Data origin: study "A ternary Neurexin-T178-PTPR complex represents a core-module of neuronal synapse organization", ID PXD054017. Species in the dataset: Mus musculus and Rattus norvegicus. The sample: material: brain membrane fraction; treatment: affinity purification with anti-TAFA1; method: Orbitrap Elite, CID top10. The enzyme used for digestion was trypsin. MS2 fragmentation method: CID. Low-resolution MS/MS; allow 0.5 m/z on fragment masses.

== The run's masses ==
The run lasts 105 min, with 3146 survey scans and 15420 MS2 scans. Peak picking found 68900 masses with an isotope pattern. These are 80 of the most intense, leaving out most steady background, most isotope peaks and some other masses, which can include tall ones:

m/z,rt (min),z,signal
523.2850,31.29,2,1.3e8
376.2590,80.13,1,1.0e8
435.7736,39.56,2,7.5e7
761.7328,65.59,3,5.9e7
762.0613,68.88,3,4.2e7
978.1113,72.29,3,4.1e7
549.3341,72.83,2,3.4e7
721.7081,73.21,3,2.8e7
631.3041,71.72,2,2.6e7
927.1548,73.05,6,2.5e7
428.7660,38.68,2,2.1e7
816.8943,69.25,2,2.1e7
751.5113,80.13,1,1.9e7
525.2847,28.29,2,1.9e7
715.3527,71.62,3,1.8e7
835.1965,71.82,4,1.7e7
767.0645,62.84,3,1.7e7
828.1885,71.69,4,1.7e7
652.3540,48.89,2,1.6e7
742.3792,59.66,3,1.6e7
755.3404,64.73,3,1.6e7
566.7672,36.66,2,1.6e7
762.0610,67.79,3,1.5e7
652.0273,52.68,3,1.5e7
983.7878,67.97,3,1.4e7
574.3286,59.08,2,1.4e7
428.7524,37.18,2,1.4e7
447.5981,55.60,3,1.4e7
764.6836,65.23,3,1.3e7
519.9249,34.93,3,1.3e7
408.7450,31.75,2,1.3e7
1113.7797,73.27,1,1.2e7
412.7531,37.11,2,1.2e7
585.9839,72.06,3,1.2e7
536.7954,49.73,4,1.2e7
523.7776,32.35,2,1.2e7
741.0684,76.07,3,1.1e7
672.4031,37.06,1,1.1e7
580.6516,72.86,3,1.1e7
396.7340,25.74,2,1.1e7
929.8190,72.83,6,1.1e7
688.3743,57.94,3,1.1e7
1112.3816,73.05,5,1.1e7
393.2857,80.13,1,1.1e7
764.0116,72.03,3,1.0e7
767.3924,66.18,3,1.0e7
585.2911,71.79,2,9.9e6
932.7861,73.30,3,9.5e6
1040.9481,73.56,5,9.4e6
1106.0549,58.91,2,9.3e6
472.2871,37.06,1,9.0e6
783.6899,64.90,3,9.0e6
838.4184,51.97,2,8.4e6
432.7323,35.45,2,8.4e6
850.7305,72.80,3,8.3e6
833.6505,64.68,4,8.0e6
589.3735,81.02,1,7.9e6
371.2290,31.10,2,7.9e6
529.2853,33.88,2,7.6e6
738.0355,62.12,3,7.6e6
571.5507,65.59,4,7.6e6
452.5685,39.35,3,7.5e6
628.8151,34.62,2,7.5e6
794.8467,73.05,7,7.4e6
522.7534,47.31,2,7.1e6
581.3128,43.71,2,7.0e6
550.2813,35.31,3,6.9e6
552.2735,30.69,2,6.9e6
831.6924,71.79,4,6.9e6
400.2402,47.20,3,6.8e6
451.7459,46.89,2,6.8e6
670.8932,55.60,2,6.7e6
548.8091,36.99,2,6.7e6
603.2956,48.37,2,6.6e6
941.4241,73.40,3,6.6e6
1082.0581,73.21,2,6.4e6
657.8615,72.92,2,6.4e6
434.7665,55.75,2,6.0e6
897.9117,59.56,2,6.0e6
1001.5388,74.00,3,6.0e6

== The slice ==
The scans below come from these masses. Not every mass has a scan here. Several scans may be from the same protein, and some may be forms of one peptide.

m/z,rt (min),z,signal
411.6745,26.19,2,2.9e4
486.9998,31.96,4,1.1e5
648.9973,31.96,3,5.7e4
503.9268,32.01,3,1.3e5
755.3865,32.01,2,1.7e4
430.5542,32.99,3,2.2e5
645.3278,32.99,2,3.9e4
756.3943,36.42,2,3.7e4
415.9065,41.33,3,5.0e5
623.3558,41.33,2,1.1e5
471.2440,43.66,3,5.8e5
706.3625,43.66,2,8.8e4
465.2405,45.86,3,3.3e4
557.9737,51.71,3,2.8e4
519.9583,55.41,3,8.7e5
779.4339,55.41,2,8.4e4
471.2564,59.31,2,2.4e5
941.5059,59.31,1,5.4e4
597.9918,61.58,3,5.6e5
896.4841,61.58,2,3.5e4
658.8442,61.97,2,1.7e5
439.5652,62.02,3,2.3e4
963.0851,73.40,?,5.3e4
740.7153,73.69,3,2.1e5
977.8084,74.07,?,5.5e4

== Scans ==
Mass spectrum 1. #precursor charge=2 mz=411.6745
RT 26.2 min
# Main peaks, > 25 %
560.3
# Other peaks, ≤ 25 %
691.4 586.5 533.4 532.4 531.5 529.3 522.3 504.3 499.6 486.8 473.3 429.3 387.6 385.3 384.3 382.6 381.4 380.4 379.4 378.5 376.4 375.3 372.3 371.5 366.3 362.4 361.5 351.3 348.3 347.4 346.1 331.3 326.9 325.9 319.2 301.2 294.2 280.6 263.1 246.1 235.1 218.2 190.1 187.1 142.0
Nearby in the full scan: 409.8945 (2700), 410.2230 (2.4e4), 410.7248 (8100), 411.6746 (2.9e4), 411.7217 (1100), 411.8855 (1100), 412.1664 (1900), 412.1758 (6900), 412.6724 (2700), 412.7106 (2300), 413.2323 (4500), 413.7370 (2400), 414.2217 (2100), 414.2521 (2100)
Assigned peaks: 560.3 -> y5; 235.1 -> a2; 691.4 -> y6; 263.1 -> b2; 429.3 -> y4; 346.1 -> y6 2+; 301.2 -> y3; 280.6 -> y5 2+; 366.3 -> a3
Putative peptide: MMMQS[-18.0106]GR
Certainty: more likely than not

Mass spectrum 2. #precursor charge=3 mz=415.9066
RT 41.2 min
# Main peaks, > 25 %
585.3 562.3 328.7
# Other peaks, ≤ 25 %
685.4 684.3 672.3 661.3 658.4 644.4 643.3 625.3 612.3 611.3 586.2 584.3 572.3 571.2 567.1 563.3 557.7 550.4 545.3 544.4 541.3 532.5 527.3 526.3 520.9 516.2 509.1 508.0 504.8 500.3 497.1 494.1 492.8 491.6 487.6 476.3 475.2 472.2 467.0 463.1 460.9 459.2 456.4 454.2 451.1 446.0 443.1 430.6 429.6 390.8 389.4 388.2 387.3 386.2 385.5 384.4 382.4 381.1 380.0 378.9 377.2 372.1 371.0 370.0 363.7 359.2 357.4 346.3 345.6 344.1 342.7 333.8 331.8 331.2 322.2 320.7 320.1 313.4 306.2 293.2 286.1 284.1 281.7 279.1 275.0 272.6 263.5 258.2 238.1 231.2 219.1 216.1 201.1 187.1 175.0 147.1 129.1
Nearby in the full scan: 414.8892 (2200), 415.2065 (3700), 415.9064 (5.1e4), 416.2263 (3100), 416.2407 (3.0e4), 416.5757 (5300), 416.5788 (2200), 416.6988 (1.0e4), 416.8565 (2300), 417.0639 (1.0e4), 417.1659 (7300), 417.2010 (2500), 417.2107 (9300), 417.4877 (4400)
Assigned peaks: 562.3 -> y5; 585.3 -> b5; 342.7 -> b6 2+; 331.2 -> y6 2+; 475.2 -> y4; 684.3 -> b6; 661.3 -> y6; 281.7 -> y5 2+; 472.2 -> b4; 563.3 -> y5 13C; 388.2 -> y3; 386.2 -> b7 2+; 586.2 -> b5 13C; 293.2 -> b5 2+; 550.4 -> b10 2+; 147.1 -> y1; 643.3 -> y6-H2O; 476.3 -> y4 13C; 389.4 -> y3 13C; 685.4 -> b6 13C
Putative peptide: IKDDIVSSLQK
Certainty: almost certain

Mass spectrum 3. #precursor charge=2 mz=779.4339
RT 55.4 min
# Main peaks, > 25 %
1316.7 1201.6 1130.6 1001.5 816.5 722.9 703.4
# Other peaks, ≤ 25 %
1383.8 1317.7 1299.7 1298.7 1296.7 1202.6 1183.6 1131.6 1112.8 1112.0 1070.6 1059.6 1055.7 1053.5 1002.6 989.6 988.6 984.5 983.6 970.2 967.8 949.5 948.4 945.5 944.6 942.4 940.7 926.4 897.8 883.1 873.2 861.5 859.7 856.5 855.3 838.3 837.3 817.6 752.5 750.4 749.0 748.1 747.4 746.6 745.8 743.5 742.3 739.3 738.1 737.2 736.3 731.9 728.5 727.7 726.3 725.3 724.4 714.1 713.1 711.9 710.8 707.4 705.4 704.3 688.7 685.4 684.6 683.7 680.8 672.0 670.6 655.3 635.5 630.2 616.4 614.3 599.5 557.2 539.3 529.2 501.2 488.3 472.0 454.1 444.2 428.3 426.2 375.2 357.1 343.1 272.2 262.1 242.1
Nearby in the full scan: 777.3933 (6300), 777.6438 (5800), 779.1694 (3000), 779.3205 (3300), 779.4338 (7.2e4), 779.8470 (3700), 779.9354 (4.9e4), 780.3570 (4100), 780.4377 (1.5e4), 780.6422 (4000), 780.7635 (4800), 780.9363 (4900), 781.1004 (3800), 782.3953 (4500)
Assigned peaks: 1001.5 -> y9; 703.4 -> y6; 1316.7 -> y12; 722.9 -> y13 2+; 816.5 -> y7; 1130.6 -> y10; 1201.6 -> y11; 855.3 -> b8; 944.6 -> y8; 742.3 -> b7; 616.4 -> y5; 714.1 -> y13-H2O 2+; 557.2 -> b5; 1183.6 -> b11; 942.4 -> b9; 704.3 -> y6 13C; 1317.7 -> y12 13C; 357.1 -> b3; 488.3 -> y4; 1296.7 -> b12; 1070.6 -> b10; 375.2 -> y3; 1002.6 -> y9 13C; 725.3 -> b7-NH3; 984.5 -> y9-NH3; 1299.7 -> y12-NH3; 262.1 -> y2; 743.5 -> b7 13C; 817.6 -> y7 13C; 1131.6 -> y10 13C; 1202.6 -> y11 13C; 614.3 -> b6; 724.4 -> b7-H2O; 428.3 -> b4; 685.4 -> y6-H2O; 1298.7 -> y12-H2O; 539.3 -> b5-H2O; 1053.5 -> b10-NH3; 856.5 -> b8 13C; 983.6 -> y9-H2O; 529.2 -> a5; 1383.8 -> b13; 242.1 -> b2; 945.5 -> y8 13C
Putative peptide: IKDAEGQISQLLSR
Certainty: almost certain

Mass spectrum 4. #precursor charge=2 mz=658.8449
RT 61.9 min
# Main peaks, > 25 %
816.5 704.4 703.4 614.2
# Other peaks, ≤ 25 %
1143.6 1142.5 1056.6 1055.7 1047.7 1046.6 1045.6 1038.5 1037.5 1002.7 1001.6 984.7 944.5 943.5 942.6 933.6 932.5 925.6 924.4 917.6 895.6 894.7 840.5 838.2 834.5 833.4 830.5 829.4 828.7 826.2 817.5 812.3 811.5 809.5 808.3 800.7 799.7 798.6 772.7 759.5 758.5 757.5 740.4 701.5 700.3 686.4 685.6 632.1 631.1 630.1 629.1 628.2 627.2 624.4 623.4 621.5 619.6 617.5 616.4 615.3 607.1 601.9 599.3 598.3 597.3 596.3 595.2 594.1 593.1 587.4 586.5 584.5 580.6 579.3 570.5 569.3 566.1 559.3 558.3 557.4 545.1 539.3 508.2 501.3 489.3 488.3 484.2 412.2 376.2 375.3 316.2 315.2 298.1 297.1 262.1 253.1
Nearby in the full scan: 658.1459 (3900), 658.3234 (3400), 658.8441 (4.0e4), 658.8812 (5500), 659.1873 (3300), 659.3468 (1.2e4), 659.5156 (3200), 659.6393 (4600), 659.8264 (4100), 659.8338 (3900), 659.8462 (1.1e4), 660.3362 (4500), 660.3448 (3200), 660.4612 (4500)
Compared with scan 3, this peptide measures about 241.18 Da lighter. Recurring here: scan 3's y2, y3, y4, y5, y6, y7, y8 and y9. Shifted by that mass: that scan's b5 to 316.2 (b3 here), b7 to 501.3 (b5 here), b8 to 614.2 (b6 here), b10 to 829.4 (b8 here), b11 to 942.6 (b9 here).
Assigned peaks: 703.4 -> y6; 704.4 -> y6 13C; 816.5 -> y7; 614.2 -> b6; 817.5 -> y7 13C; 488.3 -> y4; 1001.6 -> y9; 616.4 -> y5; 1055.7 -> b10; 375.3 -> y3; 262.1 -> y2; 1002.7 -> y9 13C; 615.3 -> b6 13C; 597.3 -> b6-NH3; 1056.6 -> b10 13C; 566.1 -> y10 2+; 942.6 -> b9; 501.3 -> b5; 829.4 -> b8; 489.3 -> y4 13C; 811.5 -> b8-H2O; 596.3 -> b6-H2O; 798.6 -> y7-H2O; 617.5 -> y5 13C; 686.4 -> y6-NH3; 944.5 -> y8; 943.5 -> b9 13C; 316.2 -> b3; 376.2 -> y3 13C; 1038.5 -> b10-NH3; 799.7 -> y7-H2O 13C; 598.3 -> b6-NH3 13C; 925.6 -> b9-NH3; 1037.5 -> b10-H2O; 924.4 -> b9-H2O; 484.2 -> b5-NH3; 830.5 -> b8 13C
Putative peptide: DAEGQISQLLSR
Certainty: almost certain

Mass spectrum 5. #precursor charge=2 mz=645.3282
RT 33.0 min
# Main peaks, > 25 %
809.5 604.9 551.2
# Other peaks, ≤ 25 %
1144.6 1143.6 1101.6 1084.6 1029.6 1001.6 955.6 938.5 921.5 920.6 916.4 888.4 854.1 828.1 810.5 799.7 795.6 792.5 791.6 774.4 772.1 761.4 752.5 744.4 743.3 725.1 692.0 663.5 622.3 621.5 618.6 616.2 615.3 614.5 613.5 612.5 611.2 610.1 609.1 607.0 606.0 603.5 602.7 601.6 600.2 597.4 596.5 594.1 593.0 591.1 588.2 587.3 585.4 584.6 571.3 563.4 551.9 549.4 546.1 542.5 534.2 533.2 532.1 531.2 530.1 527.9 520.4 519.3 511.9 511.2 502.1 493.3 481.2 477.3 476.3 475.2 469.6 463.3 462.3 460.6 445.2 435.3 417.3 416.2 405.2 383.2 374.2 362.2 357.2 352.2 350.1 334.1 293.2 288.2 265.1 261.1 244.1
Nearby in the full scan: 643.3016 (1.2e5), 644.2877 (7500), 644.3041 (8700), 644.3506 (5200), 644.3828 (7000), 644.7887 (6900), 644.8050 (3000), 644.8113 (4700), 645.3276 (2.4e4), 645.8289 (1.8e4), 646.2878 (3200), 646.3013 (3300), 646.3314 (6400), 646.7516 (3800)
Assigned peaks: 809.5 -> y7; 551.2 -> y9 2+; 938.5 -> y8; 511.2 -> y4; 1029.6 -> b9; 1101.6 -> y9; 752.5 -> y6; 792.5 -> y7-NH3; 1143.6 -> b10; 374.2 -> y3; 261.1 -> y2; 334.1 -> b3-H2O; 493.3 -> y4-H2O; 916.4 -> b8; 1144.6 -> b10 13C; 405.2 -> y7 2+; 481.2 -> b4; 810.5 -> y7 13C
Putative peptide: STYEGLQHLNK
Certainty: almost certain

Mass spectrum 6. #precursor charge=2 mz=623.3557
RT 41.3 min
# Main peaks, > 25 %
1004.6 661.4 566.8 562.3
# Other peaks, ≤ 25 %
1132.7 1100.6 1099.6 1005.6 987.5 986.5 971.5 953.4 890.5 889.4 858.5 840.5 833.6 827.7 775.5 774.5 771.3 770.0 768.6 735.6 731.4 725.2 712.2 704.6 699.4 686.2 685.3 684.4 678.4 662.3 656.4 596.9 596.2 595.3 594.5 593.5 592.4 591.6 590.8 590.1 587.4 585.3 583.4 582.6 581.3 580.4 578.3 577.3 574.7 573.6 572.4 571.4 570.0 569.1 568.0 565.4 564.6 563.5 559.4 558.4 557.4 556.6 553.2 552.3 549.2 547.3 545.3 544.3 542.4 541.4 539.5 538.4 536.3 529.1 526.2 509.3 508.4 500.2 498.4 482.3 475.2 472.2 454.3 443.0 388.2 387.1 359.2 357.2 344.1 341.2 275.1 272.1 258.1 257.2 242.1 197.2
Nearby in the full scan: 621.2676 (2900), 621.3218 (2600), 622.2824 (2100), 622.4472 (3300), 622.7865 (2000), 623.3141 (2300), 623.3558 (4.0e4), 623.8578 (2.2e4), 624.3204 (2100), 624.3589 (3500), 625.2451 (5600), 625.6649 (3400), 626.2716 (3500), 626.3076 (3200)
The same neutral mass as scan 2, in a different charge state and at about the same time. Recurring here: that scan's b4, b5, b6, y4, y5 and y6.
Assigned peaks: 1004.6 -> y9; 566.8 -> y10 2+; 661.4 -> y6; 562.3 -> y5; 774.5 -> y7; 889.4 -> y8; 684.4 -> b6; 585.3 -> b5; 472.2 -> b4; 1099.6 -> b10; 1005.6 -> y9 13C; 475.2 -> y4; 242.1 -> b2; 357.2 -> b3; 971.5 -> b9; 771.3 -> b7; 662.3 -> y6 13C; 986.5 -> y9-H2O; 858.5 -> b8; 454.3 -> b4-H2O; 563.5 -> y5 13C; 890.5 -> y8 13C; 1132.7 -> y10; 544.3 -> y5-H2O; 1100.6 -> b10 13C; 775.5 -> y7 13C; 685.3 -> b6 13C
Putative peptide: IKDDIVSSLQK
Certainty: almost certain

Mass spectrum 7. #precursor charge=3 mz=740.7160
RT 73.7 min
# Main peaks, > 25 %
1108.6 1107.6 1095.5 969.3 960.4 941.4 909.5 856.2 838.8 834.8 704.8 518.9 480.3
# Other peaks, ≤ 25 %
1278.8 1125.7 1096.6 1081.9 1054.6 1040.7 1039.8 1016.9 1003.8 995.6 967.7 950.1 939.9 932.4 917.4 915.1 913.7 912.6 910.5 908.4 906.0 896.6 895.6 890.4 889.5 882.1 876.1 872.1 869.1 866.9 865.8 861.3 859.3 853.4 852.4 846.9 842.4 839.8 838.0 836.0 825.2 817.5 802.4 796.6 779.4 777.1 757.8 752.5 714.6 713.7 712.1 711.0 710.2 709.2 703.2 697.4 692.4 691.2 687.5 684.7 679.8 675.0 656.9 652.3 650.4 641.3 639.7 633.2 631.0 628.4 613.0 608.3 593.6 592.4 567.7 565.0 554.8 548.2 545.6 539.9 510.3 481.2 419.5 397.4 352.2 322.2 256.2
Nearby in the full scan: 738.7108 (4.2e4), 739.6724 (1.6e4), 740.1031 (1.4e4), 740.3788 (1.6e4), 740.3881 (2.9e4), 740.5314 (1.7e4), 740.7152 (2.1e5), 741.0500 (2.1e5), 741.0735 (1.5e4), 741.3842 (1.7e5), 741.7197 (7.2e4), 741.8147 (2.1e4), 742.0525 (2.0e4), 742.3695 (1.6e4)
Assigned peaks: no ion series assigned
Putative peptide: unassigned

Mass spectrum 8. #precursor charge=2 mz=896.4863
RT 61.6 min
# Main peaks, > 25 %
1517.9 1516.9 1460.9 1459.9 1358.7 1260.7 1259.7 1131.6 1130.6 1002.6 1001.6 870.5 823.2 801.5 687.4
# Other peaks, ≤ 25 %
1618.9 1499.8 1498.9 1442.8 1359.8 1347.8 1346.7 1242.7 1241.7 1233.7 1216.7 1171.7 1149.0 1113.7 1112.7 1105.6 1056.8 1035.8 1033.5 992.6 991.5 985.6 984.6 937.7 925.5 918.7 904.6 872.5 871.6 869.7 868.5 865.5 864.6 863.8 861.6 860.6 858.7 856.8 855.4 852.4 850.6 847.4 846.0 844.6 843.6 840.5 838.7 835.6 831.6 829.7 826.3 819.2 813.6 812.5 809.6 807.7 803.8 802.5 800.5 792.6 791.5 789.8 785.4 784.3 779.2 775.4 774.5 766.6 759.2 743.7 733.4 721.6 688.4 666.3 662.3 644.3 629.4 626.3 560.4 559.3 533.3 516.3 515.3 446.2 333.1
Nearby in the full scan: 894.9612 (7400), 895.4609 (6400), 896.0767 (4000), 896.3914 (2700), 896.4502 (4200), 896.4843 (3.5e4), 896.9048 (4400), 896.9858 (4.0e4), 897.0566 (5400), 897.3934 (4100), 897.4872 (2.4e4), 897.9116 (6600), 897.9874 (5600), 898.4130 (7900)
Assigned peaks: 1259.7 -> y11; 1130.6 -> y10; 1516.9 -> y14; 1001.6 -> y9; 1517.9 -> y14 13C; 1260.7 -> y11 13C; 801.5 -> y7; 823.2 -> y15 2+; 1002.6 -> y9 13C; 1131.6 -> y10 13C; 687.4 -> y6; 1459.9 -> y13 or b13; 870.5 -> y8-H2O; 1358.7 -> y12; 559.3 -> y5; 1359.8 -> y12 13C; 333.1 -> y3 or b3; 446.2 -> y4; 1346.7 -> b12; 991.5 -> b9; 791.5 -> b7; 1347.8 -> b12 13C; 802.5 -> y7 13C; 871.6 -> y8-H2O 13C; 515.3 -> b5-H2O; 662.3 -> b6; 1233.7 -> b11; 1105.6 -> b10; 688.4 -> y6 13C; 1499.8 -> y14-NH3; 992.6 -> b9 13C; 904.6 -> b8; 774.5 -> b7-NH3; 533.3 -> b5; 644.3 -> b6-H2O; 1242.7 -> y11-NH3; 1498.9 -> y14-H2O; 1241.7 -> y11-H2O; 984.6 -> y9-NH3; 1113.7 -> y10-NH3; 792.6 -> b7 13C; 1112.7 -> y10-H2O; 560.4 -> y5 13C; 1216.7 -> b11-NH3
Putative peptide: FKGTVEELSNQILSAR
Certainty: almost certain

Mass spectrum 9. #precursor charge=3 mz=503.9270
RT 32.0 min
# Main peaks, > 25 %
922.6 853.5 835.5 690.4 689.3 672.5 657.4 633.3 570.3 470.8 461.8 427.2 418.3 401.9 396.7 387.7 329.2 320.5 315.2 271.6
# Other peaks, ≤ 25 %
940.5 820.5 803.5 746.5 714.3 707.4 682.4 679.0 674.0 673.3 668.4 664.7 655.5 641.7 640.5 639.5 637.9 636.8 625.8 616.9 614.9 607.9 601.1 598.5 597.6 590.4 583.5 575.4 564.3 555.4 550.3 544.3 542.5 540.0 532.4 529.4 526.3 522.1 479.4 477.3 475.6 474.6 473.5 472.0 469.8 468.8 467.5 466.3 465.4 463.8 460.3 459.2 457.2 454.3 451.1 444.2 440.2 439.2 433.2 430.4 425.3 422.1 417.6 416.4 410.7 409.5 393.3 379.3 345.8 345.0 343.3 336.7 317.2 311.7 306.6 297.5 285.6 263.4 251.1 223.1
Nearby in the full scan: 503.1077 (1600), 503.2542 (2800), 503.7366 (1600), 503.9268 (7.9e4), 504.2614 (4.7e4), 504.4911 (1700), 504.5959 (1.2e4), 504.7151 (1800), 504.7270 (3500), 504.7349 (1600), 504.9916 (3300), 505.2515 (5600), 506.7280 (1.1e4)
Assigned peaks: 570.3 -> b5; 690.4 -> y7; 657.4 -> b6; 329.2 -> b6 2+; 418.3 -> y4; 315.2 -> a3; 853.5 -> y8; 427.2 -> y8 2+; 401.9 -> b7-H2O 2+; 633.3 -> y6; 470.8 -> y9 2+; 457.2 -> b4; 336.7 -> y7-H2O 2+; 682.4 -> b13 2+; 410.7 -> b7 2+; 532.4 -> y5; 820.5 -> b7; 285.6 -> b5 2+; 430.4 -> b8-H2O 2+; 345.8 -> y7 2+; 940.5 -> y9; 625.8 -> b12 2+
Putative peptide: ARDNISYGTNSALK
Certainty: almost certain

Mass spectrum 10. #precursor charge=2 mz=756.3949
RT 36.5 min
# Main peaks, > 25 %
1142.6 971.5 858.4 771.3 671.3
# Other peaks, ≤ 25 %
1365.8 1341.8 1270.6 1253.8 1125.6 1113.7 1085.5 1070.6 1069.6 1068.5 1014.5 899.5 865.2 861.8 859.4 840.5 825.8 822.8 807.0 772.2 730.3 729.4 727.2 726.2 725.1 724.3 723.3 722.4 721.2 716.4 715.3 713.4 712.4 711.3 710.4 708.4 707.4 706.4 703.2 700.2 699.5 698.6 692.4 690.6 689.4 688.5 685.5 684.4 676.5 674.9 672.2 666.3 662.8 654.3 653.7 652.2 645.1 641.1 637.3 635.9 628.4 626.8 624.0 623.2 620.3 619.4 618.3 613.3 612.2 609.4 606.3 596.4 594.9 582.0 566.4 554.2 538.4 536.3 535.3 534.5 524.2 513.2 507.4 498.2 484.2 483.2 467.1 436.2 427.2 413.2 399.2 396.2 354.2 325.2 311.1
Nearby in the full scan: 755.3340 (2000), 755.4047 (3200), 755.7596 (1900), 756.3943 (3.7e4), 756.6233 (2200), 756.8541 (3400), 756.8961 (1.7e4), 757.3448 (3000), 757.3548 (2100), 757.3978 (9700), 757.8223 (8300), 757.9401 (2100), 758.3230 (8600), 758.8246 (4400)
Assigned peaks: no ion series assigned
Putative peptide: no reliable match

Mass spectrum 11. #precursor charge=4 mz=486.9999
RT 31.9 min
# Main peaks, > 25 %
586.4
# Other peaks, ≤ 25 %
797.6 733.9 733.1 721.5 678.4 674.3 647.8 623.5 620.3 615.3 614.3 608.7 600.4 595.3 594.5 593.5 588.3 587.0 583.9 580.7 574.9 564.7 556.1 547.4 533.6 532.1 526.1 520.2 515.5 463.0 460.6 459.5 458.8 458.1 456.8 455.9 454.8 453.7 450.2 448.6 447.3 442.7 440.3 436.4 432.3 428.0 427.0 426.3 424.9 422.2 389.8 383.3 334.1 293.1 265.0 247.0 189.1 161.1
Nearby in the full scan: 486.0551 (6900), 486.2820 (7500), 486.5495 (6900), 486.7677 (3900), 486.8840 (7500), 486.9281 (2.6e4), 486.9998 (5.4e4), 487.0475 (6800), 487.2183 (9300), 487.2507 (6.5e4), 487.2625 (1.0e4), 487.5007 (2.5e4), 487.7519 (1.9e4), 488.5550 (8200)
Assigned peaks: 586.4 -> y15 3+; 526.1 -> y14-H2O 3+; 733.1 -> y13 2+; 623.5 -> a6; 532.1 -> y14 3+; 583.9 -> y10 2+; 797.6 -> y14 2+; 189.1 -> b2
Putative peptide: STYEGLQHLNKEQQAAK
Certainty: almost certain

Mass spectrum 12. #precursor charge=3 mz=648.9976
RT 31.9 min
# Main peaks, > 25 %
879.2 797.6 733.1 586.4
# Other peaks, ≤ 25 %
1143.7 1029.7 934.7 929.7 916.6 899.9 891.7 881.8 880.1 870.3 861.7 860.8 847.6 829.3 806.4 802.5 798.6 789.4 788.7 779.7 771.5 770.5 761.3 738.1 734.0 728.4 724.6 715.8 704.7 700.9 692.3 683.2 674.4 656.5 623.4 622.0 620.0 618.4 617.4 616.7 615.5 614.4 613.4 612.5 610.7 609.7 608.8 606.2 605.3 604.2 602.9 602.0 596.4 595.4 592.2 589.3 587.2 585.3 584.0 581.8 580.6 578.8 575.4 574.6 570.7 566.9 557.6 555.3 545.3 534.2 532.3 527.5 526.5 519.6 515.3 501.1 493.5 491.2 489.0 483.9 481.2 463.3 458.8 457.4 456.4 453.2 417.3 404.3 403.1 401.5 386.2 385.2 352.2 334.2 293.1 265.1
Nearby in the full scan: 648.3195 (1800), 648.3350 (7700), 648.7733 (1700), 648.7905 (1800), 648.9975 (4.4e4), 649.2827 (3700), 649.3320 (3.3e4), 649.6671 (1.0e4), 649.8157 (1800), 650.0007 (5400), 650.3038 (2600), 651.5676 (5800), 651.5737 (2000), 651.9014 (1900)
Same neutral mass as scan 11, at another charge and at about the same time. Recurring here: that scan's y10 2+, y13 2+, y14 2+ and y15 3+.
Assigned peaks: 879.2 -> y15 2+; 733.1 -> y13 2+; 797.6 -> y14 2+; 586.4 -> y15 3+; 788.7 -> y14-H2O 2+; 620.0 -> y16 3+; 584.0 -> y10 2+; 704.7 -> y12 2+; 334.2 -> b3-H2O; 674.4 -> y6; 545.3 -> y5
Putative peptide: STYEGLQHLNKEQQAAK
Certainty: almost certain

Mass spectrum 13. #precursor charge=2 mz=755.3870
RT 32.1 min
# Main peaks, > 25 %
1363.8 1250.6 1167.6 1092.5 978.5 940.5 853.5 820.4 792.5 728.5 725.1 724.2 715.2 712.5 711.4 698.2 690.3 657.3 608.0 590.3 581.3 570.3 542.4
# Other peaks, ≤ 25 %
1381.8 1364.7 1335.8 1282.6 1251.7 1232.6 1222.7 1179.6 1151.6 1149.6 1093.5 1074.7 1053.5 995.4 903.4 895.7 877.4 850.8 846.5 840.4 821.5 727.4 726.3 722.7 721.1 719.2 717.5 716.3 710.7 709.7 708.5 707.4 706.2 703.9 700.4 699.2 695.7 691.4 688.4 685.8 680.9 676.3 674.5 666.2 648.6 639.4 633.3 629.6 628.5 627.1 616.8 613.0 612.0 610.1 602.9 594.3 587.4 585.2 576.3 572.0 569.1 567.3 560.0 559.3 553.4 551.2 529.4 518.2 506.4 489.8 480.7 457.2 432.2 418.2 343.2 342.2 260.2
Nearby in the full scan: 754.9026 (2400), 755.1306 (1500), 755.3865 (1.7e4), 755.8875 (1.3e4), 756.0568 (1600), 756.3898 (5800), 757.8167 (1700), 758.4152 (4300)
The same neutral mass as scan 9, in a different charge state and at about the same time. Shared peaks include that scan's b4, b5, b6, b7, y6, y7, y8 and y9.
Assigned peaks: 1250.6 -> b12; 1363.8 -> b13; 940.5 -> y9; 820.4 -> b7; 570.3 -> b5; 690.3 -> y7; 657.3 -> b6; 1167.6 -> y11; 590.3 -> b11 2+; 853.5 -> y8; 1092.5 -> b10; 978.5 -> b9; 1282.6 -> y12; 1179.6 -> b11; 691.4 -> y7 13C; 457.2 -> b4; 1364.7 -> b13 13C; 1251.7 -> b12 13C; 877.4 -> b8; 1093.5 -> b10 13C; 639.4 -> b6-H2O; 1053.5 -> y10; 553.4 -> b5-NH3; 260.2 -> y2; 821.5 -> b7 13C; 343.2 -> b3; 633.3 -> y6; 1149.6 -> y11-H2O; 1232.6 -> b12-H2O; 480.7 -> b9-H2O 2+
Putative peptide: ARDNISYGTNSALK
Certainty: almost certain

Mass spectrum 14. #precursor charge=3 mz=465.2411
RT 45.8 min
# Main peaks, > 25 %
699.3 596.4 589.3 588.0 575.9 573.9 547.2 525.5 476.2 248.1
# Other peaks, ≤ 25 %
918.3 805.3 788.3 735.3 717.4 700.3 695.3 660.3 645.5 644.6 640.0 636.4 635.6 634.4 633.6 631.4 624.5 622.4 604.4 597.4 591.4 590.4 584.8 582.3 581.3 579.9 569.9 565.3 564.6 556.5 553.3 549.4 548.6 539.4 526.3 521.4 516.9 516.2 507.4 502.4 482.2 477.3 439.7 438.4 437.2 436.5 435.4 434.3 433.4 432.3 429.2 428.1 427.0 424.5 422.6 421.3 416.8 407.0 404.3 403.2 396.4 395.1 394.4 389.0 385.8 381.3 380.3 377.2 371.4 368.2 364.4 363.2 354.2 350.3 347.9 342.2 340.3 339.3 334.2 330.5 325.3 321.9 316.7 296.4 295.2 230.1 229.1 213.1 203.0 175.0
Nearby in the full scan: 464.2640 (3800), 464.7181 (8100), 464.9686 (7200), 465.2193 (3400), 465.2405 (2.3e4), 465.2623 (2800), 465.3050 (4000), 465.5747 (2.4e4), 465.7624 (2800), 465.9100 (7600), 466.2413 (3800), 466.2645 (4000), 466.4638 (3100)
Assigned peaks: no ion series assigned
Putative peptide: not identified

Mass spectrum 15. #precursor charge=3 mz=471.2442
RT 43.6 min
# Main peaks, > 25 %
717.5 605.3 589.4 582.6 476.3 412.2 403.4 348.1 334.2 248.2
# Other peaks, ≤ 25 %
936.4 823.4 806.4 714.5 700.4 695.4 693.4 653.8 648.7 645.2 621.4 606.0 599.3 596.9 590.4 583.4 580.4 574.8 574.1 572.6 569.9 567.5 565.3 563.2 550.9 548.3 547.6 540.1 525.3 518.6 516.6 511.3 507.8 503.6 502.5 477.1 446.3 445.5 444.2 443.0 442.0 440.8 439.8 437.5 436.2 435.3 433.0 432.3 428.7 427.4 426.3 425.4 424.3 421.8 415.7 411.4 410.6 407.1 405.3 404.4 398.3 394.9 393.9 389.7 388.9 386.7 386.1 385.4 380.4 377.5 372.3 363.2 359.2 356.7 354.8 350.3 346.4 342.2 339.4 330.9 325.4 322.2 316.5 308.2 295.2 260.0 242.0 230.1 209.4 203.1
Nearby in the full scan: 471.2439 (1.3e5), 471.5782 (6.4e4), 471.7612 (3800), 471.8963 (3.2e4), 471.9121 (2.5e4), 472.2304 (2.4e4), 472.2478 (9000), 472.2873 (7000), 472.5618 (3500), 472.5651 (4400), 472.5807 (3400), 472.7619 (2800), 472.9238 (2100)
Assigned peaks: 589.4 -> y5; 412.2 -> b7 2+; 403.4 -> b7-H2O 2+; 248.2 -> y2; 348.1 -> b6 2+; 476.3 -> y4; 605.3 -> y10 2+; 717.5 -> y6; 525.3 -> b9 2+; 695.4 -> b6; 339.4 -> b6-H2O 2+; 363.2 -> y3; 823.4 -> b7; 700.4 -> y6-NH3; 574.1 -> b10-H2O 2+; 590.4 -> y5 13C; 936.4 -> b8; 203.1 -> b2
Putative peptide: DSNHQLQLLDTK
Certainty: almost certain

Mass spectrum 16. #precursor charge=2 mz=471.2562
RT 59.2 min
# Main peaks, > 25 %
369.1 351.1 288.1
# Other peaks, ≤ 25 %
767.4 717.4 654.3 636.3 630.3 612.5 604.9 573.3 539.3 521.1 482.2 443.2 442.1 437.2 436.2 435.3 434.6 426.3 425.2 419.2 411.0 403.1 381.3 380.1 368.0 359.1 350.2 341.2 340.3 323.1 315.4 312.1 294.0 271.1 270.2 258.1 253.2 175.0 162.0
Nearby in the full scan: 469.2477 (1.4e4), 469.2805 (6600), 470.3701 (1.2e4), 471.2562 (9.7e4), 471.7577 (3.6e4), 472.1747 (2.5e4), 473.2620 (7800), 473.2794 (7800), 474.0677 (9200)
Assigned peaks: 288.1 -> y2; 369.1 -> b4; 351.1 -> b4-H2O; 482.2 -> b5; 359.1 -> y7 2+; 403.1 -> y3; 539.3 -> b6; 630.3 -> y6; 573.3 -> y5; 341.2 -> a4; 312.1 -> b3; 654.3 -> b7; 294.0 -> b3-H2O; 175.0 -> y1; 271.1 -> y2-NH3; 442.1 -> y4-H2O; 636.3 -> b7-H2O; 767.4 -> b8
Putative peptide: [-17.0265]-QLSGLGDLR
Certainty: almost certain

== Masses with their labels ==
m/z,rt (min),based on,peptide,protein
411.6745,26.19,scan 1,MMMQS[-18.0106]GR (uncertain),"Slc25a4 (or a close relative), if the peptide is right"
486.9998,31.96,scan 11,STYEGLQHLNKEQQAAK,Fam81a
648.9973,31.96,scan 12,STYEGLQHLNKEQQAAK,Fam81a
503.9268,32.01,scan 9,ARDNISYGTNSALK,Fam81a
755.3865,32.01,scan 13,ARDNISYGTNSALK,Fam81a
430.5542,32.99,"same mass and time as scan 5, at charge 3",STYEGLQHLNK,Fam81a
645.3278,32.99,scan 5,STYEGLQHLNK,Fam81a
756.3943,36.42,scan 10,not assigned,-
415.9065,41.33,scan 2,IKDDIVSSLQK,Fam81a
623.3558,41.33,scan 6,IKDDIVSSLQK,Fam81a
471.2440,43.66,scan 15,DSNHQLQLLDTK,Fam81a
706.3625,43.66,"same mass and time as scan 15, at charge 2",DSNHQLQLLDTK,Fam81a
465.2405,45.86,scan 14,not assigned,-
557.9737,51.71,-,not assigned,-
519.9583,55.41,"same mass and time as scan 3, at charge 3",IKDAEGQISQLLSR,Fam81a
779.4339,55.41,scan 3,IKDAEGQISQLLSR,Fam81a
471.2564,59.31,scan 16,[-17.0265]-QLSGLGDLR,Fam81a
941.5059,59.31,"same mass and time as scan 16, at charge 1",[-17.0265]-QLSGLGDLR,Fam81a
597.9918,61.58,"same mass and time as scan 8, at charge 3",FKGTVEELSNQILSAR,Fam81a
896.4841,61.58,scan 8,FKGTVEELSNQILSAR,Fam81a
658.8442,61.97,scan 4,DAEGQISQLLSR,Fam81a
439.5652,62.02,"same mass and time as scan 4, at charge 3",DAEGQISQLLSR,Fam81a
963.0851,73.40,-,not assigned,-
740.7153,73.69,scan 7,not assigned,-
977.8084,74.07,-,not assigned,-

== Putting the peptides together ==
- Scans 2, 3, 4, 5, 6, 8, 9, 11, 12, 13, 15 and 16: 9 peptides of Protein FAM81A (Fam81a, Q3UXZ6). These scans cover residues 51-61, 103-116, 122-130, 149-165, 172-185 and 203-230 of its 364 residues.